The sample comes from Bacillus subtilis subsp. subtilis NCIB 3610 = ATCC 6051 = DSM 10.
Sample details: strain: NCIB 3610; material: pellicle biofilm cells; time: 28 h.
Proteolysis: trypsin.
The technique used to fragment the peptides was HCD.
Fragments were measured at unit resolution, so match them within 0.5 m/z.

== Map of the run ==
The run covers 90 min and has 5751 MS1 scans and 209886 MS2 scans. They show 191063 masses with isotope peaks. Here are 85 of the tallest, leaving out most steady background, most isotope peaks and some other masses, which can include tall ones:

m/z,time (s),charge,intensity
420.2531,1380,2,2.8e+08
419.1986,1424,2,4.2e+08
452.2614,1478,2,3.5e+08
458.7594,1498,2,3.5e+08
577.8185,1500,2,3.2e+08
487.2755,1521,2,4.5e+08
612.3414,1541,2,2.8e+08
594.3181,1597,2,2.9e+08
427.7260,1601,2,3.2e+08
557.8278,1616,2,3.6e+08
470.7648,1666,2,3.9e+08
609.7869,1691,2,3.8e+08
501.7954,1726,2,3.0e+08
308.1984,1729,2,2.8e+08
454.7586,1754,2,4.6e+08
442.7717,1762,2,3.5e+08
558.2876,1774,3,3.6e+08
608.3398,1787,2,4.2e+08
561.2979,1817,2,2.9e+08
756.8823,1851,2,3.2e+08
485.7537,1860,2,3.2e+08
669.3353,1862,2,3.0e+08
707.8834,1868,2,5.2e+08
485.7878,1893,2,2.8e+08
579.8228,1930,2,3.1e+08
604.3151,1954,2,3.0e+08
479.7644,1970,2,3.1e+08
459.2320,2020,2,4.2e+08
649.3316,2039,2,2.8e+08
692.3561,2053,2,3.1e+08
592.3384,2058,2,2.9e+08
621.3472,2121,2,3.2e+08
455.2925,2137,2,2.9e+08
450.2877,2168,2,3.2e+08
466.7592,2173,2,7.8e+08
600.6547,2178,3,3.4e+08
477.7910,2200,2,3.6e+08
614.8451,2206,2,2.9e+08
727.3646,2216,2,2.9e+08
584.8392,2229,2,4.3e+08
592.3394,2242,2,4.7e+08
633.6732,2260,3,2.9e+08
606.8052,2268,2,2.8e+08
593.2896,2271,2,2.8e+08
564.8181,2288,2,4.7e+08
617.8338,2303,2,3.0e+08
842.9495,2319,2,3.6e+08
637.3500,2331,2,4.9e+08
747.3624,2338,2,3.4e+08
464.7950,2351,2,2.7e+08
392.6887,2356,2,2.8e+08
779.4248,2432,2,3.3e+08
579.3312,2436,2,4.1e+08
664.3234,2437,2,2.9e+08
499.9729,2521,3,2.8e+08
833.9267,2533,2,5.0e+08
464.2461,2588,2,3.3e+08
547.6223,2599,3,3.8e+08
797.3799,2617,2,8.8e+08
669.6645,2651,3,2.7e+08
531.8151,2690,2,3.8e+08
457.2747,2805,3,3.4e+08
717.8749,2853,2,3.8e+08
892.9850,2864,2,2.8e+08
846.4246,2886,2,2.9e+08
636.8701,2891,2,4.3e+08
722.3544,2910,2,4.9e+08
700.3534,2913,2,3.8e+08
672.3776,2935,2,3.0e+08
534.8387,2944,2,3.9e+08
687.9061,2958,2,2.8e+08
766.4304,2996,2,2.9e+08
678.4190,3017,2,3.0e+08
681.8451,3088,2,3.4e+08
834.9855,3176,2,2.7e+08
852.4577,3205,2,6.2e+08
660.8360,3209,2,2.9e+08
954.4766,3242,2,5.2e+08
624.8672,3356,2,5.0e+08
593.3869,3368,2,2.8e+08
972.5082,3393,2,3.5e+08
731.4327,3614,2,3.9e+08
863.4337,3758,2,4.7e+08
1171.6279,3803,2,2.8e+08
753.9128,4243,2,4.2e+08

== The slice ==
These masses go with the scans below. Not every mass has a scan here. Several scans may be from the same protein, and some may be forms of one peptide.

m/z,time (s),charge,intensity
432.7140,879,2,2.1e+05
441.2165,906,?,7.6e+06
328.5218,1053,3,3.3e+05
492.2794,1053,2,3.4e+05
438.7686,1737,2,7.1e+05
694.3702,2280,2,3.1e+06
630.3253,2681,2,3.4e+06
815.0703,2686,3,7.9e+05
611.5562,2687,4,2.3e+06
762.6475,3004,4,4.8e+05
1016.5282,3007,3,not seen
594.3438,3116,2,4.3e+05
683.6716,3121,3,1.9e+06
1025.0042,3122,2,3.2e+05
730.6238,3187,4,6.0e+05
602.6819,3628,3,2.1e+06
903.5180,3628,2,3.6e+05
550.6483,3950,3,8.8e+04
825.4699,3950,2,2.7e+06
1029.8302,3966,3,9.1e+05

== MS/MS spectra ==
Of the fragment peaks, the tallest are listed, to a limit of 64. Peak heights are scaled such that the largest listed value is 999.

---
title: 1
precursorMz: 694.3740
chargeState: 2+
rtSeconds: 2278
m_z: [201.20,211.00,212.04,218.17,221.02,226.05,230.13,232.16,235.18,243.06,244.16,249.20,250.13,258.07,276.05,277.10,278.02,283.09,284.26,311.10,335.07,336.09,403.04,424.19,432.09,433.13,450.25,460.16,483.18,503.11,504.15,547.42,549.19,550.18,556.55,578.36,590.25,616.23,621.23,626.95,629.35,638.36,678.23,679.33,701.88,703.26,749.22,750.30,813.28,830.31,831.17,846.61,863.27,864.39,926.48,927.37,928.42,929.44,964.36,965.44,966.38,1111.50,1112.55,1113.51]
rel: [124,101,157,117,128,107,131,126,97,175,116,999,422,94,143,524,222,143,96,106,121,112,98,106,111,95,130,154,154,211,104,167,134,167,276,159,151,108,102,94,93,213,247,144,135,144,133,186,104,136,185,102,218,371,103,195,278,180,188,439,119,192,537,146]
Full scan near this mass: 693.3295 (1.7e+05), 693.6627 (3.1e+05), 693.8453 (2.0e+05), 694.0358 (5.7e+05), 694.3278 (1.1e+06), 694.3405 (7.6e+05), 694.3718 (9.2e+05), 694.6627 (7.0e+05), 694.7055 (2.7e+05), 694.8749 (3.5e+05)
Assigned peaks:
450.25  y3
549.19  y4
678.23  y5
749.22  y6
863.27  y7
964.36  y8
1111.50  y9
277.10  b2
424.19  b3
249.20  a2
432.09  y3-H2O or y7^2+
621.23  b5-H2O or b10^2+
679.33  y5 isotope
Assignment: LYFTNAEVFRK
Match confidence: very strong, 99%
Could also be: -
Source protein: Uncharacterized protein (zpaJ, S5DPU9)

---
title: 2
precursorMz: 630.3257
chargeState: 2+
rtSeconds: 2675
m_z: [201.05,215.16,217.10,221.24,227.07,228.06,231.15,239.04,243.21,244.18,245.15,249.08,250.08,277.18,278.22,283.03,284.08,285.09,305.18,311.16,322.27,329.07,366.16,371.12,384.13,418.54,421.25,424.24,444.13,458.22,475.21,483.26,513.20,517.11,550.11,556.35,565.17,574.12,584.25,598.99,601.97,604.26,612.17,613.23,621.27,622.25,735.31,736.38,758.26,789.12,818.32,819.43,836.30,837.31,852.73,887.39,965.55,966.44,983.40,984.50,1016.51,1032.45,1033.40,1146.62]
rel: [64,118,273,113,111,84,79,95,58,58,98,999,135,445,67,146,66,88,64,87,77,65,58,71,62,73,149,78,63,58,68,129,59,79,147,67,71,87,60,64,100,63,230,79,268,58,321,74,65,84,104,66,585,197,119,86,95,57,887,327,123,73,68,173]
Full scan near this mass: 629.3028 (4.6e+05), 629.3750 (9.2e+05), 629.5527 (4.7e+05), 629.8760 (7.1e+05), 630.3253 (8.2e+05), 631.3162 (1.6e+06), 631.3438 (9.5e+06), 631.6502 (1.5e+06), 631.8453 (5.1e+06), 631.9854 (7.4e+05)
Relative to scan 1, this peptide measures about 128.10 Da lighter. Shared peaks include scan 1's b2 and b3. Shifted by that mass: that scan's y3 to 322.27 (y2 here), y4 to 421.25 (y3 here), y5 to 550.11 (y4 here), y7 to 735.31 (y6 here), y8 to 836.30 (y7 here).
Assigned peaks:
322.27  y2
421.25  y3
550.11  y4
311.16  y5^2+
735.31  y6
836.30  y7
983.40  y8
1146.62  y9
574.12  y9^2+
277.18  b2
424.24  b3
305.18  y2-NH3
604.26  y5-NH3
818.32  y7-H2O
483.26  y8-H2O^2+
249.08  a2
736.38  y6 isotope
837.31  y7 isotope
984.50  y8 isotope
Assignment: LYFTNAEVFR
Match confidence: very strong, 99%
Could also be: -
Source protein: Uncharacterized protein (zpaJ, S5DPU9)

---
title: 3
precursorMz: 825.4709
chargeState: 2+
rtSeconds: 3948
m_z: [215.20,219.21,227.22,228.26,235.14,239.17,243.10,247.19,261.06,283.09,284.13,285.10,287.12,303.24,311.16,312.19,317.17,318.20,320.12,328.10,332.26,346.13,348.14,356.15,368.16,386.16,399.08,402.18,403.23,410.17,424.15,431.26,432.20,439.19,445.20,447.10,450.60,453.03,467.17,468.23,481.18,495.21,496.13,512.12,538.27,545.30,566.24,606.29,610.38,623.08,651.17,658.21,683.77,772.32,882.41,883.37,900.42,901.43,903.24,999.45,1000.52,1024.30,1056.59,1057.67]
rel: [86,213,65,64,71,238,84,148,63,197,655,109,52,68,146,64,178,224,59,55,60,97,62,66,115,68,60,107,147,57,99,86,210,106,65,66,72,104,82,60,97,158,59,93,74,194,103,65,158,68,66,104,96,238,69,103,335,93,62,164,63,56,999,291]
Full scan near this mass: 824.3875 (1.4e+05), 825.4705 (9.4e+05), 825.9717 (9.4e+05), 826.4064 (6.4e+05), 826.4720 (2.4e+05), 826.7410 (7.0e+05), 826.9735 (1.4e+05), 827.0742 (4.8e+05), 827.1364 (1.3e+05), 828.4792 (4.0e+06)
Assigned peaks:
317.17  y3
432.20  y4
545.30  y5
658.21  y6
772.32  y7
900.42  y8
999.45  y9
1056.59  y10
610.38  y11^2+
683.77  y12^2+
284.13  b3
431.26  b4
651.17  b6
243.10  y2-NH3
882.41  y8-H2O
403.23  a4
566.24  a5
901.43  y8 isotope
1000.52  y9 isotope
1057.67  y10 isotope
Assignment: IAVFYGVQNLLDGLK
Match confidence: very strong, 99%
Could also be: -
Source protein: Uncharacterized protein (zpaJ, S5DPU9)

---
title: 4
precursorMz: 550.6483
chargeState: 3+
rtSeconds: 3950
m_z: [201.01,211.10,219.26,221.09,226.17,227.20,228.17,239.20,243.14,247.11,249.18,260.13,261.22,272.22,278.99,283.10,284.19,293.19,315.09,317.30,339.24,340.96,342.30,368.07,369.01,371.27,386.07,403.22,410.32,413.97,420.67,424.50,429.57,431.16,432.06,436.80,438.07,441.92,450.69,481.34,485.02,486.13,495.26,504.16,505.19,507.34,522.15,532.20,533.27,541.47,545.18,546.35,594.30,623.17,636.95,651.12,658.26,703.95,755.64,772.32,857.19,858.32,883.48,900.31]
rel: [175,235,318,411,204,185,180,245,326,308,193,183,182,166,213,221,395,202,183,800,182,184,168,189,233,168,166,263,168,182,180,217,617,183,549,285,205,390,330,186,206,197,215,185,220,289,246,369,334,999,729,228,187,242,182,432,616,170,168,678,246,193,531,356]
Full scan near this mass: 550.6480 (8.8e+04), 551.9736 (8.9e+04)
Same neutral mass as scan 3, in a different charge state and at about the same time. Shared peaks include that scan's b4, b6, y3, y4, y5, y6, y7 and y8.
Assigned peaks:
260.13  y2
317.30  y3
432.06  y4
545.18  y5
658.26  y6
772.32  y7
900.31  y8
450.69  y8^2+
284.19  b3
431.16  b4
594.30  b5
651.12  b6
546.35  y5 isotope
Assignment: IAVFYGVQNLLDGLK
Match confidence: very strong, 99%
Could also be: -
Source protein: Uncharacterized protein (zpaJ, S5DPU9)

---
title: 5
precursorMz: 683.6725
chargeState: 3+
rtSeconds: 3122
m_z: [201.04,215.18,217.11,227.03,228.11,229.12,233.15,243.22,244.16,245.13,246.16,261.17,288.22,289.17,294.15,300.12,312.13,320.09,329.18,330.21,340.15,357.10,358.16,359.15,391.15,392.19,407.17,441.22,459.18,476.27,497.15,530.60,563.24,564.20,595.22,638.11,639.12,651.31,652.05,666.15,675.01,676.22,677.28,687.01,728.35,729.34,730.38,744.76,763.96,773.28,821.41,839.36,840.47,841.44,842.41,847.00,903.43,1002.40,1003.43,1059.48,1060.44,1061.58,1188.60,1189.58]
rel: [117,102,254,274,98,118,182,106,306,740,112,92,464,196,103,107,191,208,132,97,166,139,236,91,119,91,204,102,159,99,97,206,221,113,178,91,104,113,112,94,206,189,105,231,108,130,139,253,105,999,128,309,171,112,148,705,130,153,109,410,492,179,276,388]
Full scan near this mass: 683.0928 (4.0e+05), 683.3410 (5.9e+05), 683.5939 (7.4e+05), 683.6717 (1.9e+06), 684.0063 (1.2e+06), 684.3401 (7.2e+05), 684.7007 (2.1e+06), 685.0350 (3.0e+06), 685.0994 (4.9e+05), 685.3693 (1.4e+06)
Assigned peaks:
407.17  y3
563.24  y4
839.36  y6
1002.40  y7
1059.48  y8
530.60  y8^2+
1188.60  y9
595.22  y9^2+
651.31  y10^2+
687.01  y11^2+
744.76  y12^2+
773.28  y13^2+
903.43  y15^2+
245.13  b2
358.16  b3
821.41  y6-H2O
227.03  b2-H2O
340.15  b3-H2O
217.11  a2
840.47  y6 isotope
1003.43  y7 isotope
Assignment: EDLFGDALEGYYIRPYK
Match confidence: very strong, 99%
Could also be: -
Source protein: Uncharacterized protein (zpaJ, S5DPU9)

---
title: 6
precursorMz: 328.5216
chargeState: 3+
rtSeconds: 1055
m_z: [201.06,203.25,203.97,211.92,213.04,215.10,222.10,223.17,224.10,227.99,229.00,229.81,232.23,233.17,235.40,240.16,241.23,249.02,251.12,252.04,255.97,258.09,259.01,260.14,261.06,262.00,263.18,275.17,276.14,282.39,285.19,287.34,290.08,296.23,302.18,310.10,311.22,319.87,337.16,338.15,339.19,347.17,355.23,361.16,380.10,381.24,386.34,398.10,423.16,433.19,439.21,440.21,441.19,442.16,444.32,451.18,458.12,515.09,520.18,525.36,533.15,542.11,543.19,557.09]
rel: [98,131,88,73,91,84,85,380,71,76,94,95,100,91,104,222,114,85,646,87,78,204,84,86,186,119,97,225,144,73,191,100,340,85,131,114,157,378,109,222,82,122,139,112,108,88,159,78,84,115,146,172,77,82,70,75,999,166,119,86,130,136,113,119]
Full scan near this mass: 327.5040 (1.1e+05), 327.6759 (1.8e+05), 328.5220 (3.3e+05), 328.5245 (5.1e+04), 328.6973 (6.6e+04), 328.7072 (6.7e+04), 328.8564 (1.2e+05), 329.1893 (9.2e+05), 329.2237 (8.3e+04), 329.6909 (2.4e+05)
Assigned peaks:
275.17  y2
533.15  y4
251.12  b2
338.15  b3
451.18  b4
355.23  b6^2+
223.17  a2
Assignment: HISIEEKK
Match confidence: moderate, 75%
Could also be: -
Source protein: Uncharacterized protein (zpaJ, S5DPU9), if the peptide is right

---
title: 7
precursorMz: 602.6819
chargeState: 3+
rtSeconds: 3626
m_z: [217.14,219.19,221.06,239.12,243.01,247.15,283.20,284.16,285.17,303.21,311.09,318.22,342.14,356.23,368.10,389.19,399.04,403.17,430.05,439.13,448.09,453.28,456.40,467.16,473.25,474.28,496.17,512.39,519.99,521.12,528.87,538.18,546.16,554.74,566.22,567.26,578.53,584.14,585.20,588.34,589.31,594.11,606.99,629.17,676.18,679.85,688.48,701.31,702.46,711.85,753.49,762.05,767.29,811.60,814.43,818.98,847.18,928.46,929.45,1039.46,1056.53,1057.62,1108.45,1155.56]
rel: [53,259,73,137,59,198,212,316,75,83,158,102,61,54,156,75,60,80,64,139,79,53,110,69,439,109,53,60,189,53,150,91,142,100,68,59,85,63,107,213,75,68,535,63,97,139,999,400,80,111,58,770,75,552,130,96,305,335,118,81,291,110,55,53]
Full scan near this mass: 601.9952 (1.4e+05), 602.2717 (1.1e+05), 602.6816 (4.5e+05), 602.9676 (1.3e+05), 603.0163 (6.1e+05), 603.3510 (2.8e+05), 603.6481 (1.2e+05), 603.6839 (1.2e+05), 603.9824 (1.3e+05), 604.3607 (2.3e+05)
Against scan 3, this peptide measures about 156.10 Da heavier. Shared peaks include scan 3's b3. Moved by the same mass: scan 3's y3 to 473.25 (y4 here), y4 to 588.34 (y5 here), y5 to 701.31 (y6 here), y6 to 814.43 (y7 here), y7 to 928.46 (y8 here).
Assigned peaks:
303.21  y2
473.25  y4
588.34  y5
701.31  y6
814.43  y7
928.46  y8
1056.53  y9
528.87  y9^2+
1155.56  y10
578.53  y10^2+
606.99  y11^2+
688.48  y12^2+
762.05  y13^2+
811.60  y14^2+
847.18  y15^2+
284.16  b3
594.11  b5
1039.46  y9-NH3
403.17  a4
566.22  a5
679.85  y12-NH3^2+ or y12-H2O^2+
474.28  y4 isotope
589.31  y5 isotope
702.46  y6 isotope
929.45  y8 isotope
1057.62  y9 isotope
Assignment: IAVFYGVQNLLDGLKR
Match confidence: very strong, 99%
Could also be: -
Source protein: Uncharacterized protein (zpaJ, S5DPU9)

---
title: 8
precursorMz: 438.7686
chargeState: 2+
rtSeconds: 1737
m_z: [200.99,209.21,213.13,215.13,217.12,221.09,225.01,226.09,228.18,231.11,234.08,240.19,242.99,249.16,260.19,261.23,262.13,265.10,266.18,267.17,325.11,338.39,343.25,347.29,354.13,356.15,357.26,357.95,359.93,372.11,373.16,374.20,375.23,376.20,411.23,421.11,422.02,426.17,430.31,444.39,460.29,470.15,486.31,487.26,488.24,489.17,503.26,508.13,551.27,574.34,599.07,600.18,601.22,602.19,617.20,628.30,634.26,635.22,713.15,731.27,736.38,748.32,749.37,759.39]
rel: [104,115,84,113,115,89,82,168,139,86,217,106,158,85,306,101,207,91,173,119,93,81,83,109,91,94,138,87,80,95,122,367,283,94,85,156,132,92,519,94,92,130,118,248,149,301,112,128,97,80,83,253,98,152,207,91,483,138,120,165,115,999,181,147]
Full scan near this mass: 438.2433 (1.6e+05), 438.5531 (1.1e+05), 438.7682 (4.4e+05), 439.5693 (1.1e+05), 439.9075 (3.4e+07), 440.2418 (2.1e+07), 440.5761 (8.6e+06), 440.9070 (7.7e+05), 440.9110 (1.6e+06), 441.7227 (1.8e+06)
Assigned peaks:
260.19  y2
374.20  y3
487.26  y4
634.26  y5
748.32  y6
242.99  b2
503.26  b4
617.20  b5
356.15  y3-H2O
470.15  y4-NH3
731.27  y6-NH3
225.01  b2-H2O
226.09  b2-NH3
372.11  b3-H2O
373.16  b3-NH3
600.18  b5-NH3
215.13  a2
601.22  b5-NH3 isotope
635.22  y5 isotope
749.37  y6 isotope
Assignment: KNFLNIK
Match confidence: strong, 95%
Could also be: -
Source protein: Uncharacterized protein (zpaJ, S5DPU9)

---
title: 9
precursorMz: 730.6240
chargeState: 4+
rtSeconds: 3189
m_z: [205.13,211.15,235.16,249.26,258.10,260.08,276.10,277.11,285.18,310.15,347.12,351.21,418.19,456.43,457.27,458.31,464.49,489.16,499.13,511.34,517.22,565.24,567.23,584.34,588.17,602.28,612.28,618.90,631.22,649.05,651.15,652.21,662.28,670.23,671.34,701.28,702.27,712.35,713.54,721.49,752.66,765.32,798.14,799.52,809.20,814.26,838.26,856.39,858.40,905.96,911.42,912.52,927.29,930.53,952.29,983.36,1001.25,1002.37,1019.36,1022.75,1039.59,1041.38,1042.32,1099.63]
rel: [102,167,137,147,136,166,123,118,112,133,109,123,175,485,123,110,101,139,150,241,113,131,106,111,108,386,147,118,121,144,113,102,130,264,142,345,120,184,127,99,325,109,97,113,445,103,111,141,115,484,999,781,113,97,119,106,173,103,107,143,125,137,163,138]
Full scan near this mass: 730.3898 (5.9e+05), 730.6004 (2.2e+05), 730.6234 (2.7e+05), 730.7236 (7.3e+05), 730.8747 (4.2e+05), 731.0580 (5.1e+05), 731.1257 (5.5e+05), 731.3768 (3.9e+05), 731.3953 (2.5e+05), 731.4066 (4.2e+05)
Assigned peaks:
276.10  y2
347.12  y3
1042.32  y9
752.66  y13^2+
809.20  y14^2+
235.16  b2
856.39  b7
1041.38  b9
258.10  y2-H2O
565.24  b5-H2O
838.26  b7-H2O
670.23  y6 or b6
858.40  y15^2+ or b22^3+
927.29  b8 or y8
Assignment: HPNSFSWANYVLYQGIDEKPLIAEK
Match confidence: very strong, 99%
Could also be: -
Source protein: Uncharacterized protein (zpaJ, S5DPU9)

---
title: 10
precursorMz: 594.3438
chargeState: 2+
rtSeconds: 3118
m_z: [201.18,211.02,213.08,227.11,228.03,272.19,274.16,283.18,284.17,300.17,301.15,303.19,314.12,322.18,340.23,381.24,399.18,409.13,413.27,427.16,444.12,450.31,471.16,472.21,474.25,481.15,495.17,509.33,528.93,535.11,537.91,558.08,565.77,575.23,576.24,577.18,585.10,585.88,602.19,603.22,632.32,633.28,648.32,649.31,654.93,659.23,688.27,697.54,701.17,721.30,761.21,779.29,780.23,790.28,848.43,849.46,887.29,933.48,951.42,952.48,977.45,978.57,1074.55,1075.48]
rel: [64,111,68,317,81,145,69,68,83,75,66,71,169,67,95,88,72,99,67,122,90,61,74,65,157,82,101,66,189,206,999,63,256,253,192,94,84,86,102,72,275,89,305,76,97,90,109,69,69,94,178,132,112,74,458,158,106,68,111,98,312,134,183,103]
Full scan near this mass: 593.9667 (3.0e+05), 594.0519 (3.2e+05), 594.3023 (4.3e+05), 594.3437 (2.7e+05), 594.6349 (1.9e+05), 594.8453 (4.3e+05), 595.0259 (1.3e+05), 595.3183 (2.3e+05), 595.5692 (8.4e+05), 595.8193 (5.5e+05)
Assigned peaks:
535.11  y4
648.32  y5
381.24  y6^2+
848.43  y7
977.45  y8
1074.55  y9
537.91  y9^2+
211.02  b2
340.23  b3
427.16  b4
409.13  b4-H2O
399.18  a4
649.31  y5 isotope
849.46  y7 isotope
978.57  y8 isotope
1075.48  y9 isotope
Assignment: IPESIINVFR
Match confidence: very strong, 99%
Could also be: -
Source protein: Uncharacterized protein (zpaJ, S5DPU9)

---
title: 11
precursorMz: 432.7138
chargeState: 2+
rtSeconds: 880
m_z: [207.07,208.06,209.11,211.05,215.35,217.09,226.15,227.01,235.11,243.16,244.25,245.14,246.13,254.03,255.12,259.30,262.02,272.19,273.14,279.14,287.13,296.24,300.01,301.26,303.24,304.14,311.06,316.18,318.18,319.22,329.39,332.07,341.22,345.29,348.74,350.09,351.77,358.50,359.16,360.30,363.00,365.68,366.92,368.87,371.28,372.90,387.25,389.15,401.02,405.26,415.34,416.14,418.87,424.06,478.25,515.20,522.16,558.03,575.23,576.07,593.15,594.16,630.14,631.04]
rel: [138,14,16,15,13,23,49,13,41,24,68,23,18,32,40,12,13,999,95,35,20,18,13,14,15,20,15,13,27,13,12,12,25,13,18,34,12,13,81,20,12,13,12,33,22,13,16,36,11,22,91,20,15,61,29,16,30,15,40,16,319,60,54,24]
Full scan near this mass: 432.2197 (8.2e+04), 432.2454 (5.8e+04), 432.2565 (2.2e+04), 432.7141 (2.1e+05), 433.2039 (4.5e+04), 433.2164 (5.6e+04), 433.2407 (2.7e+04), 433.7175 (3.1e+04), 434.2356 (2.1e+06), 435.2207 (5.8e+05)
Assigned peaks:
272.19  y2
235.11  b2
350.09  b3
478.25  b4
593.15  b5
255.12  y2-NH3
217.09  b2-H2O
575.23  b5-H2O
207.07  a2
576.07  b5-H2O isotope
594.16  b5 isotope
Assignment: AYDKDPR
Match confidence: moderate, 70%
Could also be: -
Source protein: Uncharacterized protein (zpaJ, S5DPU9), if the peptide is right

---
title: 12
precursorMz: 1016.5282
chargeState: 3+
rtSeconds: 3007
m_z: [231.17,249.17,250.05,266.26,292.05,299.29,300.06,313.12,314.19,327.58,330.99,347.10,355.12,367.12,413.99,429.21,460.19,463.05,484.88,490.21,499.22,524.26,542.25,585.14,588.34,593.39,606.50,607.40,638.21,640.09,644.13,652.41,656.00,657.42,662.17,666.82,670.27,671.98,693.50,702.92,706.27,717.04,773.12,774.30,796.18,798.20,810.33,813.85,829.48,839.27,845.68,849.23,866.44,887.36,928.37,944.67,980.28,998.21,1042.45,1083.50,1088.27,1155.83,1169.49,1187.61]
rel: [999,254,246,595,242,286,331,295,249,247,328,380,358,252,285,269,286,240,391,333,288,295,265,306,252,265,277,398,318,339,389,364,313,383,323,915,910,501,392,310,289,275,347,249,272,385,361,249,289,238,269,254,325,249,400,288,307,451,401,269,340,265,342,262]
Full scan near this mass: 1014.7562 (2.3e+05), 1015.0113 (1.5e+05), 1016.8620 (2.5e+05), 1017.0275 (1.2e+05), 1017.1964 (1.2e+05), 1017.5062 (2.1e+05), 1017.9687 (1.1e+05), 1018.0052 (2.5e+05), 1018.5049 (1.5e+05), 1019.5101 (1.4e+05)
Against scan 9, this peptide measures about 128.10 Da heavier. Recurring here: scan 9's y3 and y9. Moved by the same mass: scan 9's b9 to 1169.49 (b10 here).
Assigned peaks:
347.10  y3
460.19  y4
670.27  y6
1042.45  y9
928.37  y24^3+
798.20  b7
1169.49  b10
585.14  b10^2+
666.82  b11^2+
773.12  b13^2+
Assignment: KHPNSFSWANYVLYQGIDEKPLIAEK
Match confidence: strong, 90%
Could also be: -
Source protein: Uncharacterized protein (zpaJ, S5DPU9)

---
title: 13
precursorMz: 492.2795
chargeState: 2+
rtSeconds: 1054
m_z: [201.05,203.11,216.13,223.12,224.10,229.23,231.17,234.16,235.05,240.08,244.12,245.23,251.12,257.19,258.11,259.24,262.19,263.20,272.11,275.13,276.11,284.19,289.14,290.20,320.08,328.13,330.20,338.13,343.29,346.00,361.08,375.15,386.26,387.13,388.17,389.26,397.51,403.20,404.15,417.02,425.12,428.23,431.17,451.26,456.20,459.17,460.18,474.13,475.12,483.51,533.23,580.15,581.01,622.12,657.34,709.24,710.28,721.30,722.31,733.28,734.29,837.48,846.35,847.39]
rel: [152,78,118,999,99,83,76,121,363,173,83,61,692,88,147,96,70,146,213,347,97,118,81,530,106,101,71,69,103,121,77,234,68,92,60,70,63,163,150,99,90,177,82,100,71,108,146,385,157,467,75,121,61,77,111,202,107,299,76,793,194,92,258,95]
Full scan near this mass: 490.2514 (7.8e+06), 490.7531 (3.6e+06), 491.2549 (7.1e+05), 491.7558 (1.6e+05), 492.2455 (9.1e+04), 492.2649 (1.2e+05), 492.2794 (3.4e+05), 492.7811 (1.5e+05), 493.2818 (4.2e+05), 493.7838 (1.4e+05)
Assigned peaks:
275.13  y2
404.15  y3
533.23  y4
733.28  y6
846.35  y7
251.12  b2
338.13  b3
451.26  b4
580.15  b5
709.24  b6
837.48  b7
257.19  y2-H2O
386.26  y3-H2O
387.13  y3-NH3
320.08  b3-H2O
223.12  a2
258.11  y2-NH3 or y4-H2O^2+
483.51  parent-H2O^2+
581.01  b5 isotope
710.28  b6 isotope
734.29  y6 isotope
847.39  y7 isotope
Assignment: HISIEEKK
Match confidence: very strong, 99%
Could also be: -
Source protein: Uncharacterized protein (zpaJ, S5DPU9)

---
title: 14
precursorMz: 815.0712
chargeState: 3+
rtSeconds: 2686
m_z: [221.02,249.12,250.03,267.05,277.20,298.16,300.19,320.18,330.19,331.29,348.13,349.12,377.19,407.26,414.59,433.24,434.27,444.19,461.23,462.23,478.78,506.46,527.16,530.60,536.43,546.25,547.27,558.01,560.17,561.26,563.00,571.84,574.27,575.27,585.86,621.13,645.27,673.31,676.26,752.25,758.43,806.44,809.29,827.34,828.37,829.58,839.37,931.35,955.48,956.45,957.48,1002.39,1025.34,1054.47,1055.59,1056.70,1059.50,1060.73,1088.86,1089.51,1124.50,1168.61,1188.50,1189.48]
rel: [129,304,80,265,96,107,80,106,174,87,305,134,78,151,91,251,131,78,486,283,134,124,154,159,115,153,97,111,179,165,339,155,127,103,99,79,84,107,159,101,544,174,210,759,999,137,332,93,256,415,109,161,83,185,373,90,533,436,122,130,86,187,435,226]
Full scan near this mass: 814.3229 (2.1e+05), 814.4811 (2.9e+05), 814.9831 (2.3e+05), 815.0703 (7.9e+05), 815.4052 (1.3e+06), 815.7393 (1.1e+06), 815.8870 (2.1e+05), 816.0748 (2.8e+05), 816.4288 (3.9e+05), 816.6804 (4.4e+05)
Compared with scan 5, the neutral mass is about 394.20 Da heavier. Shared peaks include that scan's y3, y6, y7, y8 and y9. Moved by the same mass: scan 5's b3 to 752.25 (b6 here).
Assigned peaks:
407.26  y3
676.26  y5
839.37  y6
1002.39  y7
1059.50  y8
1188.50  y9
1089.51  y18^2+
267.05  b2
320.18  b5^2+
752.25  b6
956.45  b8
478.78  b8^2+
536.43  b9^2+
571.84  b10^2+
546.25  y4-NH3
249.12  b2-H2O
621.13  b5-H2O
809.29  parent-H2O^3+
957.48  b8 isotope
1189.48  y9 isotope
Assignment: EHKEDLFGDALEGYYIRPYK
Match confidence: very strong, 99%
Could also be: -
Source protein: Uncharacterized protein (zpaJ, S5DPU9)

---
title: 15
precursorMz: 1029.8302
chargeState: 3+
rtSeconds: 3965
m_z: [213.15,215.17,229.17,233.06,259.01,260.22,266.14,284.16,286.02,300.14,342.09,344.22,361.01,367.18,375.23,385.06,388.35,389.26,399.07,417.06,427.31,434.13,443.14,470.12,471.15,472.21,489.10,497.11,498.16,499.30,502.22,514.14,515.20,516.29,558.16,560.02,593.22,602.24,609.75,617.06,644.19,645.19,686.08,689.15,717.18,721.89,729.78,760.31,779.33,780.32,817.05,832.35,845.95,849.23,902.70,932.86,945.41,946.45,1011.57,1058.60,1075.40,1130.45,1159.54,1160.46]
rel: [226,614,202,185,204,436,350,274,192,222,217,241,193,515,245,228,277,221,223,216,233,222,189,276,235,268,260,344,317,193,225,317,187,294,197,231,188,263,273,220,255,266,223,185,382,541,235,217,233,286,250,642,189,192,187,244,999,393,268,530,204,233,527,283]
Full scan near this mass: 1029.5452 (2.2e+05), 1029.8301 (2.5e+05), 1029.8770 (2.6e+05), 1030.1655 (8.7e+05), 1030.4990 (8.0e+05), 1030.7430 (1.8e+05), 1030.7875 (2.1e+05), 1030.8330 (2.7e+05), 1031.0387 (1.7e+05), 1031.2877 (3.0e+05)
Assigned peaks:
260.22  y2
375.23  y3
489.10  y4
602.24  y5
717.18  y6
832.35  y7
945.41  y8
1058.60  y9
1159.54  y10
721.89  y13^2+
434.13  b4
1130.45  b10
472.21  y4-NH3
417.06  b4-NH3
946.45  y8 isotope
1160.46  y10 isotope
Assignment: DGFNLSYGYIGEEEAPSVTILDDINDLK
Match confidence: strong, 90%
Could also be: -
Source protein: Uncharacterized protein (zpaJ, S5DPU9)

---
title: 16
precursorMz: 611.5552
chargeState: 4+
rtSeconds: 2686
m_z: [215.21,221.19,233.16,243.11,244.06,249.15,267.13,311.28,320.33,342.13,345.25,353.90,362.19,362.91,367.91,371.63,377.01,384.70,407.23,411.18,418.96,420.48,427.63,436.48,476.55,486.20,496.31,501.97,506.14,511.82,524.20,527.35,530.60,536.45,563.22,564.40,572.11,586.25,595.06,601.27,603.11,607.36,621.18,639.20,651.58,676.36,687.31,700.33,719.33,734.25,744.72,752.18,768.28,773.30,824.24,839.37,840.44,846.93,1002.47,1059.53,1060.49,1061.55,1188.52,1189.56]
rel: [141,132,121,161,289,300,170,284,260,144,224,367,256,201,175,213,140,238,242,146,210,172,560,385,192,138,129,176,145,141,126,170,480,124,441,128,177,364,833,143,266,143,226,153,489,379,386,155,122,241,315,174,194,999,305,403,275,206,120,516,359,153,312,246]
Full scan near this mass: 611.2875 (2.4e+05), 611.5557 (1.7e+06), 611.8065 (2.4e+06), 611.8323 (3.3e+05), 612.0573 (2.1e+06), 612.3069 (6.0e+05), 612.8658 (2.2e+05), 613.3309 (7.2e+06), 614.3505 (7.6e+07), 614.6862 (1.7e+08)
The same neutral mass as scan 14, at another charge and at about the same time. The peaks in common include that scan's b6, b9^2+, y3, y5, y6, y7, y8 and y9.
Assigned peaks:
407.23  y3
563.22  y4
676.36  y5
839.37  y6
1002.47  y7
1059.53  y8
1188.52  y9
651.58  y10^2+
687.31  y11^2+
744.72  y12^2+
773.30  y13^2+
267.13  b2
524.20  b4
639.20  b5
320.33  b5^2+
752.18  b6
536.45  b9^2+
506.14  b4-H2O
621.18  b5-H2O
734.25  b6-H2O
564.40  y4 isotope
840.44  y6 isotope
1060.49  y8 isotope
1189.56  y9 isotope
Assignment: EHKEDLFGDALEGYYIRPYK
Match confidence: very strong, 99%
Could also be: -
Source protein: Uncharacterized protein (zpaJ, S5DPU9)

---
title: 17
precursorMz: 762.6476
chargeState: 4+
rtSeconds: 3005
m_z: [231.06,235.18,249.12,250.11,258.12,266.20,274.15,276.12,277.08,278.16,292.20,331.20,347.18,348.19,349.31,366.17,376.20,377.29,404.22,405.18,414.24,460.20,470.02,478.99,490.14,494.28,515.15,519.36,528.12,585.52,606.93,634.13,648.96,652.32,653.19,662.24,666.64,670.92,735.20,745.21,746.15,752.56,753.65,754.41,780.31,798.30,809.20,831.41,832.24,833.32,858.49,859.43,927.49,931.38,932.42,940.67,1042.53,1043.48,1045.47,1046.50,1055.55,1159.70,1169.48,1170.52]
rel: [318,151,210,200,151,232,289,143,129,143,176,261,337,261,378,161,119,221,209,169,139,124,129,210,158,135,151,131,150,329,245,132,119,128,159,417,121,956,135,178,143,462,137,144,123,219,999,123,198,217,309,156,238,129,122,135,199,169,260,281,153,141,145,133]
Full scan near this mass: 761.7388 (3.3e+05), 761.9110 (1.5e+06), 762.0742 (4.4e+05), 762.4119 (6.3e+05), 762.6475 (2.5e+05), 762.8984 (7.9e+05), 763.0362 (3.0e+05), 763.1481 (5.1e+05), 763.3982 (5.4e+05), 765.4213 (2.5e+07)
Same neutral mass as scan 12, in a different charge state and at about the same time. Recurring here: that scan's b7, b10, b10^2+, y3, y4 and y9.
Assigned peaks:
276.12  y2
347.18  y3
460.20  y4
231.06  y4^2+
927.49  y8
1042.53  y9
670.92  y12^2+
752.56  y13^2+
809.20  y14^2+
858.49  y15^2+
266.20  b2
798.30  b7
1055.55  b9
1169.48  b10
585.52  b10^2+
258.12  y2-H2O
652.32  y6-H2O
249.12  b2-NH3
780.31  b7-H2O
1170.52  b10 isotope
Assignment: KHPNSFSWANYVLYQGIDEKPLIAEK
Match confidence: very strong, 99%
Could also be: -
Source protein: Uncharacterized protein (zpaJ, S5DPU9)

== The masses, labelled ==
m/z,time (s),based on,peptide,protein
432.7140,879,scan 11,AYDKDPR (uncertain),"zpaJ, if the peptide is right"
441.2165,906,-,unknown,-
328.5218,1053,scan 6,HISIEEKK (uncertain),"zpaJ, if the peptide is right"
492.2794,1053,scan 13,HISIEEKK,zpaJ
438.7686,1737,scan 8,KNFLNIK,zpaJ
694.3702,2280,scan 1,LYFTNAEVFRK,zpaJ
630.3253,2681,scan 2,LYFTNAEVFR,zpaJ
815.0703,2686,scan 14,EHKEDLFGDALEGYYIRPYK,zpaJ
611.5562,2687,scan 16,EHKEDLFGDALEGYYIRPYK,zpaJ
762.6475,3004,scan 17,KHPNSFSWANYVLYQGIDEKPLIAEK,zpaJ
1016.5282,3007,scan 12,KHPNSFSWANYVLYQGIDEKPLIAEK,zpaJ
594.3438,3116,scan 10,IPESIINVFR,zpaJ
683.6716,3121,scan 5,EDLFGDALEGYYIRPYK,zpaJ
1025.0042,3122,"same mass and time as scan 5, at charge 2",EDLFGDALEGYYIRPYK,zpaJ
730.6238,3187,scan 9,HPNSFSWANYVLYQGIDEKPLIAEK,zpaJ
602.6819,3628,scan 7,IAVFYGVQNLLDGLKR,zpaJ
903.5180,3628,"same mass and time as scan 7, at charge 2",IAVFYGVQNLLDGLKR,zpaJ
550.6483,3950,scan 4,IAVFYGVQNLLDGLK,zpaJ
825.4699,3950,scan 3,IAVFYGVQNLLDGLK,zpaJ
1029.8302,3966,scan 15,DGFNLSYGYIGEEEAPSVTILDDINDLK,zpaJ

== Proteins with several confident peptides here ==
- Scans 1, 2, 3, 4, 5, 7, 8, 9, 10, 12, 13, 14, 15, 16 and 17: 12 peptides of Uncharacterized protein (zpaJ, S5DPU9). These scans cover residues 54-64, 68-87, 90-96, 136-145, 153-194 and 237-272 of its 272 residues. Scans 6 and 11 may belong here too.